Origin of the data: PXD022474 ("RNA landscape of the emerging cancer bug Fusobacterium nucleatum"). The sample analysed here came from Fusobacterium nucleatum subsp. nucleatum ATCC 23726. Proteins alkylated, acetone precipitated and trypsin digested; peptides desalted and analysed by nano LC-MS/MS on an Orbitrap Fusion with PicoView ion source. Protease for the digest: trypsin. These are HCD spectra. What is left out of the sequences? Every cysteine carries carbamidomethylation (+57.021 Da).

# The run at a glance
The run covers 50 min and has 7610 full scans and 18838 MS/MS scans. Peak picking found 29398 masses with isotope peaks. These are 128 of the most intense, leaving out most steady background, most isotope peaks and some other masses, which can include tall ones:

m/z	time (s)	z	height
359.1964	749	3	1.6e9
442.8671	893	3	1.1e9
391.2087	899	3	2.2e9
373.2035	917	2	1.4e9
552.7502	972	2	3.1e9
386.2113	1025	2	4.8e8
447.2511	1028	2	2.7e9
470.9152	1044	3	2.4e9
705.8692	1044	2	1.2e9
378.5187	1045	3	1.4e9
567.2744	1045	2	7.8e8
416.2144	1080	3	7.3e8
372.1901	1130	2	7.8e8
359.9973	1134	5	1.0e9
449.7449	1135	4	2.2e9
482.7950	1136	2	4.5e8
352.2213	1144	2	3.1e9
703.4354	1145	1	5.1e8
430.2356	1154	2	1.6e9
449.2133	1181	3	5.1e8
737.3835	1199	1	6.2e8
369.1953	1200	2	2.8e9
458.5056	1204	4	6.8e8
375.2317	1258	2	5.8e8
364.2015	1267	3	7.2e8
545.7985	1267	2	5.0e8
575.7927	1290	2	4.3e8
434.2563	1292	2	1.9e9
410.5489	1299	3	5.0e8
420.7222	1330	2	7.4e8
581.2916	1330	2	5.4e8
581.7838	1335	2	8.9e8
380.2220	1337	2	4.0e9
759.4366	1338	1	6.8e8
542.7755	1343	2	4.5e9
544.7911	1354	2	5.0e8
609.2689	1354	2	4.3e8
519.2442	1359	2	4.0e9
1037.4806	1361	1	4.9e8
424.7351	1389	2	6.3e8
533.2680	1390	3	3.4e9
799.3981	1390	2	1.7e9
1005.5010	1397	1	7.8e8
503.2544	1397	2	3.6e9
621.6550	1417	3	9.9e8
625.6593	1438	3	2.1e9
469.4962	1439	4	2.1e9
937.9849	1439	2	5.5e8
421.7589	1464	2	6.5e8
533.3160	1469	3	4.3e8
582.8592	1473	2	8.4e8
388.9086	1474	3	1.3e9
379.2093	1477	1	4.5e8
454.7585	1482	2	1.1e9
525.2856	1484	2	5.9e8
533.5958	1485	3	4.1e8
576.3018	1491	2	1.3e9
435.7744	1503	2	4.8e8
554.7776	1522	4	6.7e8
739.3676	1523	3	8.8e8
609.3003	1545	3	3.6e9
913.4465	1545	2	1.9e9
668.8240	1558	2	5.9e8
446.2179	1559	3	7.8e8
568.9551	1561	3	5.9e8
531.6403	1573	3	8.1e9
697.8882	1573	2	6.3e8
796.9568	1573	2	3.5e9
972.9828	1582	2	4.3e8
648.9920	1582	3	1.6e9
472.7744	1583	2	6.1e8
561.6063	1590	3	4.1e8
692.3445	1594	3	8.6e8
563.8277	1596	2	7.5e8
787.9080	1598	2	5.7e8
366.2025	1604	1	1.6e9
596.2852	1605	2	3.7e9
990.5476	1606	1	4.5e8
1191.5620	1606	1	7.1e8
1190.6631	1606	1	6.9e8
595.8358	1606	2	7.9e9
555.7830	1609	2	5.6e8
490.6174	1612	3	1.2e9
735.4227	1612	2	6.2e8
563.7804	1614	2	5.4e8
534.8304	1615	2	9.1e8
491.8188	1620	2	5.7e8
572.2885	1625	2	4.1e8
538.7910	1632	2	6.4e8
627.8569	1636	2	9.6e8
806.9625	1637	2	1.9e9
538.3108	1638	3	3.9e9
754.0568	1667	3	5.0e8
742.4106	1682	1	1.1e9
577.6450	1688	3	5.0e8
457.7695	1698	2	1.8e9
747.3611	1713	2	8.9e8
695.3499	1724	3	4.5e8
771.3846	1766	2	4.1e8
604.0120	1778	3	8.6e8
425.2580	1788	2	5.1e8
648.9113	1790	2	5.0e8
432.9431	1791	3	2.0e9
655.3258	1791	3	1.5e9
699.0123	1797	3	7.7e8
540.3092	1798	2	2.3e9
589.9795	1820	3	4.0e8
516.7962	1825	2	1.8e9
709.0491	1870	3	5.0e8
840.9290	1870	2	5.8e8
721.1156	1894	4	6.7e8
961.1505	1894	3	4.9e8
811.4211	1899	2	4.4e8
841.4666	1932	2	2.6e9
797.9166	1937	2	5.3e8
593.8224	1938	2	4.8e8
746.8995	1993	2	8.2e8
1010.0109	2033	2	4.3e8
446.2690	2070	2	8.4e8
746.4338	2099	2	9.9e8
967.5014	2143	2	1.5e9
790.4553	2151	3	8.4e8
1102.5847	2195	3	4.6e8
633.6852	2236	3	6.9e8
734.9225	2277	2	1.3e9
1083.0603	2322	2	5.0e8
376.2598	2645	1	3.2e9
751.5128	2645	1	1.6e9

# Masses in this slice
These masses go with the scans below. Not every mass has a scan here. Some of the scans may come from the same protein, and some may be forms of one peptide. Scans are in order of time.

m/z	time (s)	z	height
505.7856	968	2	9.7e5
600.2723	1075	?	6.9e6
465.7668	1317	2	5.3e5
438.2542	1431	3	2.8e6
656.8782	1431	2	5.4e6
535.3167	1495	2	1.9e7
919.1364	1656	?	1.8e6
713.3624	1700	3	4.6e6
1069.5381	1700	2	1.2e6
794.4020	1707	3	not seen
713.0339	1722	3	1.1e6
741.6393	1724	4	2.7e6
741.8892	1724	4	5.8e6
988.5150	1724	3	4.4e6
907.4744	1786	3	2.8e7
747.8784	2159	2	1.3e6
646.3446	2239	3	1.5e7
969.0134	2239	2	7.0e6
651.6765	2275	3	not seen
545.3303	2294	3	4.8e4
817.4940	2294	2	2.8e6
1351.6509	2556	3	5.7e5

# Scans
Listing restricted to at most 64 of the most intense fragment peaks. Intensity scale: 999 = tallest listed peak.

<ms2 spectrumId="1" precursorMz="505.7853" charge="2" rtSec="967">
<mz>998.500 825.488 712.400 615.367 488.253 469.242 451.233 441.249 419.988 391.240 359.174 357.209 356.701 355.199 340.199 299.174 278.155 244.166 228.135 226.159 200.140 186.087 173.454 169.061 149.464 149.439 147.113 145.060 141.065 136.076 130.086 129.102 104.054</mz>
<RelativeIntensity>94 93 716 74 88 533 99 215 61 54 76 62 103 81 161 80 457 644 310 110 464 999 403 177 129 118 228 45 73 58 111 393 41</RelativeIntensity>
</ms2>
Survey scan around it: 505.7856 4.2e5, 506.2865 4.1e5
Call: ANLPNKEPK
Probability correct: 95%
Peaks accounted for: y1-H2O at 129.102 | y1-NH3 at 130.086 | y1 at 147.113 | b2-NH3 at 169.061 | b2 at 186.087 | int NL-CO at 200.140 | int NL at 228.135 | y2 at 244.166 | b3 at 299.174 | int PNK at 340.199 | y3-H2O at 355.199 | y6++ at 356.701 | int PNKE at 469.242 | y6 at 712.400 | y7 at 825.488

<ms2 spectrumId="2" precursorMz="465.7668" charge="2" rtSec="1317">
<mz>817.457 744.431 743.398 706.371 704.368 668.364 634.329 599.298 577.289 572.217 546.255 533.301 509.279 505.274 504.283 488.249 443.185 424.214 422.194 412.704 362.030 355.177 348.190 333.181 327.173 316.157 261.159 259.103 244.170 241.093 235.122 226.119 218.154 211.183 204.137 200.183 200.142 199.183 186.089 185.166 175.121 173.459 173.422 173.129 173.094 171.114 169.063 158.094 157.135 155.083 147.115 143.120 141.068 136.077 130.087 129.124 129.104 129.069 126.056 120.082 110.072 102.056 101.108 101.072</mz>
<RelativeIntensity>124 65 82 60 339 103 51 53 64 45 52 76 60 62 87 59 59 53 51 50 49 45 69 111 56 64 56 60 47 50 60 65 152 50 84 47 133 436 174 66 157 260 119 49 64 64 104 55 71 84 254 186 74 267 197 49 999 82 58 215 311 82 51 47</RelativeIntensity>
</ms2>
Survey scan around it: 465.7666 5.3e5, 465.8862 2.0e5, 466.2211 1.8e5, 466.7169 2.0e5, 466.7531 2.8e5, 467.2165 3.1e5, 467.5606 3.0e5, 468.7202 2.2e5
Call: IIGNSLDAK
Probability correct: 99%
Peaks accounted for: imm. K at 101.108 | y1-H2O at 129.104 | y1-NH3 at 130.087 | y1 at 147.115 | a2 at 199.183 | y2-H2O at 200.142 | y2 at 218.154 | y3-NH3 at 316.157 | y3 at 333.181 | y5 at 533.301 | y7 at 704.368 | y8 at 817.457

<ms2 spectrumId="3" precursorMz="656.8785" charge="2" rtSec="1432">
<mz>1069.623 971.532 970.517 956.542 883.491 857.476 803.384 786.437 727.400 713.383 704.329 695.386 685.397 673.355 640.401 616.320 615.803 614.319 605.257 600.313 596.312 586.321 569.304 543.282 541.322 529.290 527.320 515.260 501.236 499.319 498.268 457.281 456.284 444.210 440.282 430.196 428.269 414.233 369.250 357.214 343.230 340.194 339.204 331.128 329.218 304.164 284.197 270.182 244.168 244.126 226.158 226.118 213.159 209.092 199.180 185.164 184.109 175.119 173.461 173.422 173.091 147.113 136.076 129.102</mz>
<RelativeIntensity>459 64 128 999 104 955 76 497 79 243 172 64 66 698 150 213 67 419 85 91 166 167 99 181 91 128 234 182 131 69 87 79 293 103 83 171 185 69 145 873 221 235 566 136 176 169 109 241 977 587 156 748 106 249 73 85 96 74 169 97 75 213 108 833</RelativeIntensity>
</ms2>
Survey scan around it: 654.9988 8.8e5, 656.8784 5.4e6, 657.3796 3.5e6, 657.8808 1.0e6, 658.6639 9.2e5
Call: DKIVAIGSGEVPK
Probability correct: 99%
Peaks accounted for: y1-H2O at 129.102 | y1 at 147.113 | int IV-CO at 185.164 | int IV at 213.159 | b2-H2O at 226.118 | b2 at 244.126 | y2 at 244.168 | int IVA at 284.197 | a3 at 329.218 | int GSGE at 331.128 | b3-H2O at 339.204 | y3 at 343.230 | b3 at 357.214 | b4 at 456.284 | b5 at 527.320 | y5 at 529.290 | y6 at 616.320 | b6 at 640.401 | y7 at 673.355 | y8 at 786.437 | y9 at 857.476 | y10 at 956.542 | b10 at 970.517 | y11 at 1069.623

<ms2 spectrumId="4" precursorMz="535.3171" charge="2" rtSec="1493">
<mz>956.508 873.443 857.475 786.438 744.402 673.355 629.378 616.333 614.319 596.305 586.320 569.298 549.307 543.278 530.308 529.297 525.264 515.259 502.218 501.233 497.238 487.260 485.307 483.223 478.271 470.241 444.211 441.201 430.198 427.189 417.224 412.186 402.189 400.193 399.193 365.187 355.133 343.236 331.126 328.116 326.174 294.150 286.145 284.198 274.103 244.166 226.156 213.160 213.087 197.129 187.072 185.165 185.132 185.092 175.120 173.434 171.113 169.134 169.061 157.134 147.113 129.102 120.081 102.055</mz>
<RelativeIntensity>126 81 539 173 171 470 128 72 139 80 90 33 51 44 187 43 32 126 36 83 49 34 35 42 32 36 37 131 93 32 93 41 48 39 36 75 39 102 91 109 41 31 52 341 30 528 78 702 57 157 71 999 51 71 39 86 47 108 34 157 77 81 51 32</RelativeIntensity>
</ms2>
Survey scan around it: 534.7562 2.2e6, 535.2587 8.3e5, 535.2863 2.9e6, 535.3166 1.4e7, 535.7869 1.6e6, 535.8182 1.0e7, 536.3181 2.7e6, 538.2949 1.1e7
Against scan 3, the neutral mass is about 243.12 Da lighter. Shared peaks include that scan's y1, y2, y3, y5, y6, y7, y8 and y9. Moved by the same mass: scan 3's b4 to 213.160 (b2 here), b5 to 284.198 (b3 here).
Call: IVAIGSGEVPK
Probability correct: 99%
Peaks accounted for: imm. E at 102.055 | y1-H2O at 129.102 | y1 at 147.113 | int GE-H2O at 169.061 | int VP-CO at 169.134 | int VA at 171.113 | a2 at 185.165 | int GE at 187.072 | int VP at 197.129 | b2 at 213.160 | y2-H2O at 226.156 | y2 at 244.166 | int SGE at 274.103 | b3 at 284.198 | int EVP at 326.174 | int GSGE at 331.126 | y3 at 343.236 | y5 at 529.297 | y6 at 616.333 | y7 at 673.355 | y8 at 786.438 | y9 at 857.475

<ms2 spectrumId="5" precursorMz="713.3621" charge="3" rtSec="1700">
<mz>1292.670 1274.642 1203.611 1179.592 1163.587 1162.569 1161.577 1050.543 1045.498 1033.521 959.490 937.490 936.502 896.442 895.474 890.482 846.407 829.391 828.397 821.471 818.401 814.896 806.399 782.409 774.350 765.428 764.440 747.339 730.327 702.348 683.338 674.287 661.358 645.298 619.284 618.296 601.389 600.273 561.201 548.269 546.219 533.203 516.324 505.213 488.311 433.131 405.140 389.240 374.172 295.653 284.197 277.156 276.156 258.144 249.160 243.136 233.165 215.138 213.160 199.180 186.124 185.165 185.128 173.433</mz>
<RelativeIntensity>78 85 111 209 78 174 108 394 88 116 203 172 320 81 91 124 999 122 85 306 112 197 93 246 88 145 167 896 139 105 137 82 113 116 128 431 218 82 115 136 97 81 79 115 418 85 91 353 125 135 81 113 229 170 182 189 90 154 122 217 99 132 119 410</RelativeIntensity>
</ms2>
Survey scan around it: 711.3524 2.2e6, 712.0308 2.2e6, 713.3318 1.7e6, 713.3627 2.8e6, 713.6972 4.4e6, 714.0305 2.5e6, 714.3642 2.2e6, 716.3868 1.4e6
Call: KM(ox)DNIEVIENN(deam)GYIVIEK
Probability correct: 98%
Peaks accounted for: int VI-CO at 185.165 | int VI at 213.160 | int IE-CO at 215.138 | int IE at 243.136 | int YI-CO at 249.160 | y2-H2O at 258.144 | y2 at 276.156 | int YI at 277.156 | b6++ at 374.172 | y3 at 389.240 | y4 at 488.311 | b4 at 505.213 | b5-H2O at 600.273 | y5 at 601.389 | b5 at 618.296 | b6-CH4SO at 683.338 | b6 at 747.339 | y6 at 764.440 | b7-CH4SO at 782.409 | y7 at 821.471 | b7-H2O at 828.397 | b7-NH3 at 829.391 | b7 at 846.407 | y8 at 936.502 | b8 at 959.490 | y9-NH3 at 1033.521 | y9 at 1050.543 | y10-H2O at 1161.577 | y10-NH3 at 1162.569 | y10 at 1179.592 | y11-H2O at 1274.642 | y11 at 1292.670

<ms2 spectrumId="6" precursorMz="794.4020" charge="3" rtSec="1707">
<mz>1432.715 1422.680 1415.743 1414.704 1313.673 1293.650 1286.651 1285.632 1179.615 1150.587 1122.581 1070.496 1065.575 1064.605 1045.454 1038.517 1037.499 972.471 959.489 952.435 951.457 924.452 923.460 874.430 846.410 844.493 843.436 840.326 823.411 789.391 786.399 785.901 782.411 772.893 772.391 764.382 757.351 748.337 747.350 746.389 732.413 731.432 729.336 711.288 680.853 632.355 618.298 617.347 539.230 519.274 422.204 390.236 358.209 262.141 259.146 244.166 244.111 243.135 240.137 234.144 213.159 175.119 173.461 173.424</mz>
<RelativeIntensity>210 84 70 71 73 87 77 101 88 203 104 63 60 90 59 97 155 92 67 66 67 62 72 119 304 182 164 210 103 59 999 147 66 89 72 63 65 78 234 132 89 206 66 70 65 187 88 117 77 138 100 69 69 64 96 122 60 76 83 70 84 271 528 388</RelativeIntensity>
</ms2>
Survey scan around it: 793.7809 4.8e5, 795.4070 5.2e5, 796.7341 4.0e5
Compared with scan 5, this peptide measures about 243.12 Da heavier. Recurring here: that scan's b5, b7 and b8. Moved by the same mass: scan 5's y2 to 519.274 (y4 here), y3 to 632.355 (y5 here), y4 to 731.432 (y6 here), y7 to 1064.605 (y9 here), y8 to 1179.615 (y10 here).
Call: KM(ox)DNIEVIENN(deam)GYIVIEKDK
Probability correct: 85%
Peaks accounted for: y2 at 262.141 | y3 at 390.236 | y4 at 519.274 | b5 at 618.298 | y5 at 632.355 | b6-H2O at 729.336 | y6 at 731.432 | b7-CH4SO at 782.411 | b7 at 846.410 | b16-NH3++ at 923.460 | b8 at 959.489 | y9 at 1064.605 | y10 at 1179.615 | y11 at 1293.650

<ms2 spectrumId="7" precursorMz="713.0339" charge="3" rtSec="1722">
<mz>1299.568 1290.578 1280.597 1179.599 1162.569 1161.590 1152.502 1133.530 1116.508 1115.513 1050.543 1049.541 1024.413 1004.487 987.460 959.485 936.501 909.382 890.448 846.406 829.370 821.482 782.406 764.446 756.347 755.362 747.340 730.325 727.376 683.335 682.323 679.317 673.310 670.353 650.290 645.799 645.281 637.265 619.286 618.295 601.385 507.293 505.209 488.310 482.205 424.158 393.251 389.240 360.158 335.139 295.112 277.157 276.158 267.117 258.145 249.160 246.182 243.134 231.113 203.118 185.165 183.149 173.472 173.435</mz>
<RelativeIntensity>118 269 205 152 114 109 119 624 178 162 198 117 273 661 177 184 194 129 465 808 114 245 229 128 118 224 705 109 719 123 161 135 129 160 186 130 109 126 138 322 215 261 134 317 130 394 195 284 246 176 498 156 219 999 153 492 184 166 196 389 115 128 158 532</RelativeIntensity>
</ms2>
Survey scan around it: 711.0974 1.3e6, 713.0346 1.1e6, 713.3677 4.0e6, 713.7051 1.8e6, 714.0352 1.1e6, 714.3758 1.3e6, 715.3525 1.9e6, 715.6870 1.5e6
Relative to scan 5, the neutral mass is about 0.98 Da lighter. The peaks in common include scan 5's b7, b8, y2, y3, y4, y5, y6 and y7.
Call: KM(ox)DNIEVIENNGYIVIEK
Probability correct: 99%
Peaks accounted for: y2-H2O at 258.145 | y2 at 276.158 | int NGY at 335.139 | y3 at 389.240 | y4 at 488.310 | b4 at 505.209 | y5 at 601.385 | b5 at 618.295 | b11-NH3++ at 650.290 | b6-CH4SO at 683.335 | b6 at 747.340 | y6 at 764.446 | b7-CH4SO at 782.406 | y7 at 821.482 | b7-NH3 at 829.370 | b7 at 846.406 | b8 at 959.485 | y10-NH3 at 1161.590

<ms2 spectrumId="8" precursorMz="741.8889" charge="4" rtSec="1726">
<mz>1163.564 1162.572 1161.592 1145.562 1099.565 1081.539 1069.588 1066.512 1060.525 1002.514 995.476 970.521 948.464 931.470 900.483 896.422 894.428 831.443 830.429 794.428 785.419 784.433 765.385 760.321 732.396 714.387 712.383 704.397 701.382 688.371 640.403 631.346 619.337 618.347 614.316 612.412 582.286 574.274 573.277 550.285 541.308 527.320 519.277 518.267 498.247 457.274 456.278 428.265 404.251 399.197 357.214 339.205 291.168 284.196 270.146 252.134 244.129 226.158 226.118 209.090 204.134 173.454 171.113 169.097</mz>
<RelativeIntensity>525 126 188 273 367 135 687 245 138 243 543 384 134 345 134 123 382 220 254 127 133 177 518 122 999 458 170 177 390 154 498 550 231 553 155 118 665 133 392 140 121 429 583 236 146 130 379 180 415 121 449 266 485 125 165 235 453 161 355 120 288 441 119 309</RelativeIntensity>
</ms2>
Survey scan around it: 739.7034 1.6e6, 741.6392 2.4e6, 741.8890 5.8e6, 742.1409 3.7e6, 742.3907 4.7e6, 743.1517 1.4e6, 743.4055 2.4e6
Call: DKIVAIGSGEVPKEYLTPATEM(ox)VDLSGK with an M+1 precursor
Probability correct: 99%
Peaks accounted for: int PA at 169.097 | int VA at 171.113 | y2 at 204.134 | b2-H2O at 226.118 | int PK at 226.158 | b2 at 244.129 | int TPA-H2O at 252.134 | int TPA at 270.146 | int IVA at 284.196 | y3 at 291.168 | b3-H2O at 339.205 | b3 at 357.214 | y4 at 404.251 | b4 at 456.278 | y9++ at 498.247 | y5 at 519.277 | b5 at 527.320 | y11-CH4SO++ at 550.285 | y11-H2O++ at 573.277 | y11++ at 582.286 | a6 at 612.412 | y6 at 618.347 | int PKEYL at 631.346 | b6 at 640.403 | y7-CH4SO at 701.382 | int PKEYLT at 732.396 | y7 at 765.385 | b15-NH3++ at 785.419 | y8-CH4SO at 830.429 | y8 at 894.428 | y9-CH4SO at 931.470 | b10 at 970.521 | y9 at 995.476 | y10-CH4SO at 1002.514 | y10 at 1066.512 | b11 at 1069.588 | y20-H2O++ at 1081.539 | y11-CH4SO at 1099.565 | y11-H2O at 1145.562 | y22++ at 1162.572 | y11 at 1163.564

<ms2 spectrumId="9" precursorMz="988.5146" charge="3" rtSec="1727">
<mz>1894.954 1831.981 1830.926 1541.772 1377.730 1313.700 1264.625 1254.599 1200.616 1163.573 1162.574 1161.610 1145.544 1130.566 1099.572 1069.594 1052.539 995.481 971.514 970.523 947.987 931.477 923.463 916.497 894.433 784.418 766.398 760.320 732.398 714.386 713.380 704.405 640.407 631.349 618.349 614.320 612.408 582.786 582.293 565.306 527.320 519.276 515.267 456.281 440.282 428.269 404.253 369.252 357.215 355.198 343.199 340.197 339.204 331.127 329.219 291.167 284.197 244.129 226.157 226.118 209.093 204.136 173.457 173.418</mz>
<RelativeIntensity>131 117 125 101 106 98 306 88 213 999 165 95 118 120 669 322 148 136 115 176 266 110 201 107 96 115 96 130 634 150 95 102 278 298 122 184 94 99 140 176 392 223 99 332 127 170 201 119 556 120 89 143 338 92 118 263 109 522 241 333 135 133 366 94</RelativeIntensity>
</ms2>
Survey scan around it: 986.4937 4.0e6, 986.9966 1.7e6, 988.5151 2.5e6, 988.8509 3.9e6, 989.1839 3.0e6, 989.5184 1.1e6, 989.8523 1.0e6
Relative to scan 3, this peptide measures about 1650.78 Da heavier. Recurring here: scan 3's b2, b3, b4, b5, b6 and b10. Moved by the same mass: that scan's y2 to 1894.954 (y17 here).
Call: DKIVAIGSGEVPKEYLTPATEM(ox)VDLSGK
Probability correct: 99%
Peaks accounted for: y2 at 204.136 | b2-H2O at 226.118 | int PK at 226.157 | b2 at 244.129 | int IVA at 284.197 | y3 at 291.167 | a3 at 329.219 | int GSGE at 331.127 | b3-H2O at 339.204 | int PKE at 355.198 | b3 at 357.215 | y4 at 404.253 | b4 at 456.281 | y5 at 519.276 | b5 at 527.320 | y11++ at 582.293 | a6 at 612.408 | y6 at 618.349 | int PKEYL at 631.349 | b6 at 640.407 | int PKEYLT at 732.398 | y8 at 894.433 | y9-CH4SO at 931.477 | y17++ at 947.987 | b10 at 970.523 | y9 at 995.481 | b11 at 1069.594 | y11-CH4SO at 1099.572 | y11-H2O at 1145.544 | y22++ at 1162.574 | y11 at 1163.573 | y12-CH4SO at 1200.616 | y12 at 1264.625 | y13-CH4SO at 1313.700 | y17 at 1894.954

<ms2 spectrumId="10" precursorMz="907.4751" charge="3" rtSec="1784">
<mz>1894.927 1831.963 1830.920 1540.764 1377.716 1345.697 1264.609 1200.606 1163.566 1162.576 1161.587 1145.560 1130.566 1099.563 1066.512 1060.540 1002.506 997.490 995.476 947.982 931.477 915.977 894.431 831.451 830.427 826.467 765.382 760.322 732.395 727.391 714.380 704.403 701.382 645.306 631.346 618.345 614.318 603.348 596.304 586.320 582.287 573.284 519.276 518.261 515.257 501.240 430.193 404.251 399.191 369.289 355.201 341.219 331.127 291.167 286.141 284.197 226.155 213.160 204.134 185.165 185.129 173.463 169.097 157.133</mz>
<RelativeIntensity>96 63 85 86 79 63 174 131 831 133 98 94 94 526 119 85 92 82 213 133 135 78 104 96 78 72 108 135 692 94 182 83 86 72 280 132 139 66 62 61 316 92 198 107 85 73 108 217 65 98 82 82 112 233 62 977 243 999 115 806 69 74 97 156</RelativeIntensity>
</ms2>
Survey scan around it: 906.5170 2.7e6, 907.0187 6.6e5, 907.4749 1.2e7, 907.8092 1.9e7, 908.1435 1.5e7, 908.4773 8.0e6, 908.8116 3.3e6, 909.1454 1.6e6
Relative to scan 9, the neutral mass is about 243.12 Da lighter. Recurring here: scan 9's y8, y9, y11, y11++, y12, y17, y17++ and y22++. Shifted by that mass: scan 9's b4 to 213.160 (b2 here), b5 to 284.197 (b3 here), b10 to 727.391 (b8 here), b11 to 826.467 (b9 here).
Call: IVAIGSGEVPKEYLTPATEM(ox)VDLSGK
Probability correct: 99%
Peaks accounted for: int AI-CO at 157.133 | int PA at 169.097 | int AI at 185.129 | a2 at 185.165 | y2 at 204.134 | b2 at 213.160 | int PK at 226.155 | b3 at 284.197 | int GEV at 286.141 | y3 at 291.167 | int GSGE at 331.127 | int VAIG at 341.219 | int PKE at 355.201 | int PATE at 399.191 | y4 at 404.251 | int PKEY at 518.261 | y5 at 519.276 | y11-H2O++ at 573.284 | y11++ at 582.287 | y6 at 618.345 | int PKEYL at 631.346 | y7-CH4SO at 701.382 | b8 at 727.391 | int PKEYLT at 732.395 | y7 at 765.382 | b9 at 826.467 | y8-CH4SO at 830.427 | y8 at 894.431 | y17-CH4SO++ at 915.977 | y9-CH4SO at 931.477 | y17++ at 947.982 | y9 at 995.476 | y10-CH4SO at 1002.506 | y10 at 1066.512 | y11-CH4SO at 1099.563 | y22-CH4SO++ at 1130.566 | y11-H2O at 1145.560 | y22++ at 1162.576 | y11 at 1163.566 | y12-CH4SO at 1200.606 | y12 at 1264.609 | y13 at 1377.716 | y14 at 1540.764 | y17 at 1894.927

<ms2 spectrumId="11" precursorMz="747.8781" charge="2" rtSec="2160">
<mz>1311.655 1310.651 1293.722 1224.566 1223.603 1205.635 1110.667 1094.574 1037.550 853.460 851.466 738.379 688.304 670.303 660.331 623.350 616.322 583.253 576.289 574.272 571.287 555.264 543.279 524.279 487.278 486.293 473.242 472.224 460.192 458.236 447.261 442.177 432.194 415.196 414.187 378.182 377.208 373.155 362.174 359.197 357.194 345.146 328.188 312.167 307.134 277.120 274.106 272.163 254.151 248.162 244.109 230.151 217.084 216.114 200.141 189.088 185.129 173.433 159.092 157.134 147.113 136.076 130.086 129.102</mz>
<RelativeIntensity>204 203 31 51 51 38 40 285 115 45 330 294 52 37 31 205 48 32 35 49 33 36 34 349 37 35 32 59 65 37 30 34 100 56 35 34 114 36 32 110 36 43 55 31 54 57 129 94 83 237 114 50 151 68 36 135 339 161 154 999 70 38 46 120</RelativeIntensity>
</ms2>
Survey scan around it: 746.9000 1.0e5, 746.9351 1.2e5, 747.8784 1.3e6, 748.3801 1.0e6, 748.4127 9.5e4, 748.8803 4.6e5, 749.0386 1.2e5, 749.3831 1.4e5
Call: AISEGWLDVFETK
Probability correct: 99%
Peaks accounted for: y1-H2O at 129.102 | y1-NH3 at 130.086 | y1 at 147.113 | a2 at 157.134 | imm. W at 159.092 | b2 at 185.129 | int SE-CO at 189.088 | int GW-CO at 216.114 | int SE at 217.084 | y2-H2O at 230.151 | int GW at 244.109 | y2 at 248.162 | b3-H2O at 254.151 | b3 at 272.163 | int SEG at 274.106 | int FE at 277.120 | int GWL at 357.194 | y3-H2O at 359.197 | int DVF at 362.174 | int EGW at 373.155 | y3 at 377.208 | b5 at 458.236 | int SEGW at 460.192 | int GWLD at 472.224 | y4 at 524.279 | y5 at 623.350 | y6 at 738.379 | y7 at 851.466 | y8 at 1037.550 | y9 at 1094.574 | y10 at 1223.603 | y11 at 1310.651 | y11 isotope at 1311.655

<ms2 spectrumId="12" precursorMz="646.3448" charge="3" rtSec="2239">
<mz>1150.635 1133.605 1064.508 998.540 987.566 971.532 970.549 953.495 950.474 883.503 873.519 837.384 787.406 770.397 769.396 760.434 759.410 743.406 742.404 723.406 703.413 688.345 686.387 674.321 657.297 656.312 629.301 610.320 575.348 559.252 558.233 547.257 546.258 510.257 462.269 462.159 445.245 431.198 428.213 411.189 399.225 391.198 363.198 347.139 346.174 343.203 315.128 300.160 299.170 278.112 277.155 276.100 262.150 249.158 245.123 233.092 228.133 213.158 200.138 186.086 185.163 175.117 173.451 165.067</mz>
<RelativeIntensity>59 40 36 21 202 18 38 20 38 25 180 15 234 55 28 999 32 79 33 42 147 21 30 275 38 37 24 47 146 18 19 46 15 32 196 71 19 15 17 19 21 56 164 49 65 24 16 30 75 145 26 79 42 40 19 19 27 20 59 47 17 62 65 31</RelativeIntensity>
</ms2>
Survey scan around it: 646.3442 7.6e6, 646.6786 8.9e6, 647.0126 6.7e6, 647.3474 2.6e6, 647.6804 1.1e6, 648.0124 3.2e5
Call: M(ox)QADLVLYNIGQLVTSR
Probability correct: 99%
Peaks accounted for: y1 at 175.117 | int NI at 228.133 | y2-NH3 at 245.123 | int LY-CO at 249.158 | y2 at 262.150 | b2 at 276.100 | int LY at 277.155 | int YN at 278.112 | int IGQ at 299.170 | y6-H2O++ at 343.203 | y3-NH3 at 346.174 | b3 at 347.139 | y3 at 363.198 | int LYN at 391.198 | int ADLV at 399.225 | int QADL at 428.213 | y4-NH3 at 445.245 | b4 at 462.159 | y4 at 462.269 | b5-NH3 at 558.233 | y5 at 575.348 | b6-CH4SO at 610.320 | b6-H2O at 656.312 | b6-NH3 at 657.297 | b6 at 674.321 | y6-NH3 at 686.387 | y6 at 703.413 | b7-CH4SO at 723.406 | y7-NH3 at 743.406 | a7 at 759.410 | y7 at 760.434 | b7-H2O at 769.396 | b7 at 787.406 | y8 at 873.519 | b8 at 950.474 | y9-NH3 at 970.549 | y9 at 987.566 | b9 at 1064.508 | y10-NH3 at 1133.605 | y10 at 1150.635

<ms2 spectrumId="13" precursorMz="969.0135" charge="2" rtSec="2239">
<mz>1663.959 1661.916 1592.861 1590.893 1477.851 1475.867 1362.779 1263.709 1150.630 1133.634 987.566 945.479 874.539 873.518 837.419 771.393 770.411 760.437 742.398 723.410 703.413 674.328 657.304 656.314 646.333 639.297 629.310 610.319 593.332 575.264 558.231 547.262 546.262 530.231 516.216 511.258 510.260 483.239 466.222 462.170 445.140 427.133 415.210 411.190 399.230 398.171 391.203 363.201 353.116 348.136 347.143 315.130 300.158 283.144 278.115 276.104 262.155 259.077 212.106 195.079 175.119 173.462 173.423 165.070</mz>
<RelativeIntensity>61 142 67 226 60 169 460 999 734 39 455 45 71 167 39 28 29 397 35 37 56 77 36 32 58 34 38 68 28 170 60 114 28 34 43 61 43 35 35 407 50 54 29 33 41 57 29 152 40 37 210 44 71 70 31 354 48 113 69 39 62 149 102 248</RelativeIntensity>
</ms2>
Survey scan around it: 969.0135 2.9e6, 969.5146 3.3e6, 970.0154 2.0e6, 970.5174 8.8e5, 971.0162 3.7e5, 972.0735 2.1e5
The same neutral mass as scan 12, at another charge and at about the same time. Recurring here: scan 12's y1, y2, y3, y6, y7, y8, y9 and y10.
Call: M(ox)QADLVLYNIGQLVTSR
Probability correct: 99%
Peaks accounted for: y1 at 175.119 | b2-CH4SO at 212.106 | b2-NH3 at 259.077 | y2 at 262.155 | b2 at 276.104 | int YN at 278.115 | b3-CH4SO at 283.144 | int ADL at 300.158 | int QAD at 315.130 | b3 at 347.143 | y3 at 363.201 | int LYN at 391.203 | b4-CH4SO at 398.171 | int ADLV at 399.230 | b4-NH3 at 445.140 | b4 at 462.170 | b5-CH4SO at 511.258 | a5 at 547.262 | b5-NH3 at 558.231 | b5 at 575.264 | b6-H2O at 656.314 | b6-NH3 at 657.304 | b6 at 674.328 | y6 at 703.413 | b7-CH4SO at 723.410 | y7 at 760.437 | y8 at 873.518 | y9 at 987.566 | y10 at 1150.630 | y11 at 1263.709 | y12 at 1362.779 | y13 at 1475.867 | y14 at 1590.893 | y15 at 1661.916

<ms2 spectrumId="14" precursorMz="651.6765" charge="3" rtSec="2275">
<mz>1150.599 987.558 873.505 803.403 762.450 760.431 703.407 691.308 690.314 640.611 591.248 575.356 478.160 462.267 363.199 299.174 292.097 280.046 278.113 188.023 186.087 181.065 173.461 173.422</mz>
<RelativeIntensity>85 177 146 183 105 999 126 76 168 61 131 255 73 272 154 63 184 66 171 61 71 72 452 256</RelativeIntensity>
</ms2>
Relative to scan 12, this peptide measures about 16.00 Da heavier. Shared peaks include that scan's y3, y4, y5, y6, y7, y8 and y9. Shifted by that mass: that scan's b2 to 292.097, b4 to 478.160, b6 to 690.314, b7 to 803.403.
Call: M(diox)QADLVLYNIGQLVTSR
Probability correct: 90%
Peaks accounted for: int GQ at 186.087 | int YN at 278.113 | b2 at 292.097 | int IGQ at 299.174 | y3 at 363.199 | y4 at 462.267 | b4 at 478.160 | y5 at 575.356 | b5 at 591.248 | b6 at 690.314 | y6 at 703.407 | y7 at 760.431 | b7 at 803.403 | y8 at 873.505 | y9 at 987.558

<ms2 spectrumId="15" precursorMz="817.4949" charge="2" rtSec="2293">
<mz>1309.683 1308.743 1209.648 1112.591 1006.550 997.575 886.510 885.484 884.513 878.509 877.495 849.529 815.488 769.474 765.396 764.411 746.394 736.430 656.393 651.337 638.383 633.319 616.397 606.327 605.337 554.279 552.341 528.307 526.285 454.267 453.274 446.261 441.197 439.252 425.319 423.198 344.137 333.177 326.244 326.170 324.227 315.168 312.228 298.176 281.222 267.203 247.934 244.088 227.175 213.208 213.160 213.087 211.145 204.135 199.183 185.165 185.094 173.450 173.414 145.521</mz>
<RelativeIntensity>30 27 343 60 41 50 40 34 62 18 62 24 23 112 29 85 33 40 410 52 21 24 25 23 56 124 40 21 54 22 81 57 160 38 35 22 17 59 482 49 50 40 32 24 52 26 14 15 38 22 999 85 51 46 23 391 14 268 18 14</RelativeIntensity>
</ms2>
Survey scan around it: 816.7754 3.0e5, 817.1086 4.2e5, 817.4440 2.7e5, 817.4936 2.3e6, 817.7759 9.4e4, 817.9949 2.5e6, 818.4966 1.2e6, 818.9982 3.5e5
Call: VIIVPDIDLPLIEGK
Probability correct: 99%
Peaks accounted for: int PD-CO at 185.094 | a2 at 185.165 | int II-CO at 199.183 | y2 at 204.135 | int LP at 211.145 | int PD at 213.087 | b2 at 213.160 | int II at 227.175 | y3-H2O at 315.168 | int LPL at 324.227 | int PDI at 326.170 | b3 at 326.244 | y3 at 333.177 | b4 at 425.319 | int IDLP at 439.252 | int PDID at 441.197 | y4 at 446.261 | int PLIE at 453.274 | int PDIDL at 554.279 | y11++ at 605.337 | y6-H2O at 638.383 | int PDIDLP at 651.337 | y6 at 656.393 | y7 at 769.474 | y8 at 884.513 | y9 at 997.575 | y11 at 1209.648 | y12 at 1308.743

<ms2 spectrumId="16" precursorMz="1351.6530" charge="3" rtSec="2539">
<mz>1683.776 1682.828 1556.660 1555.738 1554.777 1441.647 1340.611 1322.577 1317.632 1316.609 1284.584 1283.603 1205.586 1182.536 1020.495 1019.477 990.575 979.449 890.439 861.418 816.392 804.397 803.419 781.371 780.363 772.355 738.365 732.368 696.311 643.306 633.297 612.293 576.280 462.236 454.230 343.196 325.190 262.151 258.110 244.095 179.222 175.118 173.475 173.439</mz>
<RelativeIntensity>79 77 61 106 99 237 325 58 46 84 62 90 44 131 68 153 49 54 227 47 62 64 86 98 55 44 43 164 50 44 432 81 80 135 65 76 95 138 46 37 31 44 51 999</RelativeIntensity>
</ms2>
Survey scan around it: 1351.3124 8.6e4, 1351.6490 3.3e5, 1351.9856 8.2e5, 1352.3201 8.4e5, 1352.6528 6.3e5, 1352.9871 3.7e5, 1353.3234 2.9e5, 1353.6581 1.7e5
Call: no confident match

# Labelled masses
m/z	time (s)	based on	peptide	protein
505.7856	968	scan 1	ANLPNKEPK	ileS
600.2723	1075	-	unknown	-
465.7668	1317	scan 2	IIGNSLDAK	ileS
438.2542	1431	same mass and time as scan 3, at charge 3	DKIVAIGSGEVPK	a variant or close relative of hutI
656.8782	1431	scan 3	DKIVAIGSGEVPK	a variant or close relative of hutI
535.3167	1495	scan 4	IVAIGSGEVPK	a variant or close relative of hutI
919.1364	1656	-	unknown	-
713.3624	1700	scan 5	KM(ox)DNIEVIENN(deam)GYIVIEK	hutI
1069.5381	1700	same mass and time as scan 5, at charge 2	KM(ox)DNIEVIENN(deam)GYIVIEK	hutI
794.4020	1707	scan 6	KM(ox)DNIEVIENN(deam)GYIVIEKDK	hutI
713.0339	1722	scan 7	KM(ox)DNIEVIENNGYIVIEK	hutI
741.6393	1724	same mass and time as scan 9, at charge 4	DKIVAIGSGEVPKEYLTPATEM(ox)VDLSGK	a variant or close relative of hutI
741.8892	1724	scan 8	DKIVAIGSGEVPKEYLTPATEM(ox)VDLSGK with an M+1 precursor	a variant or close relative of hutI
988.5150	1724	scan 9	DKIVAIGSGEVPKEYLTPATEM(ox)VDLSGK	a variant or close relative of hutI
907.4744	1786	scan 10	IVAIGSGEVPKEYLTPATEM(ox)VDLSGK	a variant or close relative of hutI
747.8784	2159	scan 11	AISEGWLDVFETK	pepF
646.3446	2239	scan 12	M(ox)QADLVLYNIGQLVTSR	hutI
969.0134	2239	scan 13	M(ox)QADLVLYNIGQLVTSR	hutI
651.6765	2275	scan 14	M(diox)QADLVLYNIGQLVTSR	hutI
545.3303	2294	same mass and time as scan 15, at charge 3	VIIVPDIDLPLIEGK	lpxD
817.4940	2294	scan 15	VIIVPDIDLPLIEGK	lpxD
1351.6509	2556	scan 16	unknown	-

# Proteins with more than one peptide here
- Scans 1 and 2: 2 peptides of Isoleucine--tRNA ligase (ileS, Q8RH47). These scans cover residues 21-29 and 837-845 of its 933 residues.
- Scans 3, 4, 5, 6, 7, 8, 9, 10, 12, 13 and 14: 7 peptides of Imidazolonepropionase (hutI, Q8RFG1) or of its close relatives.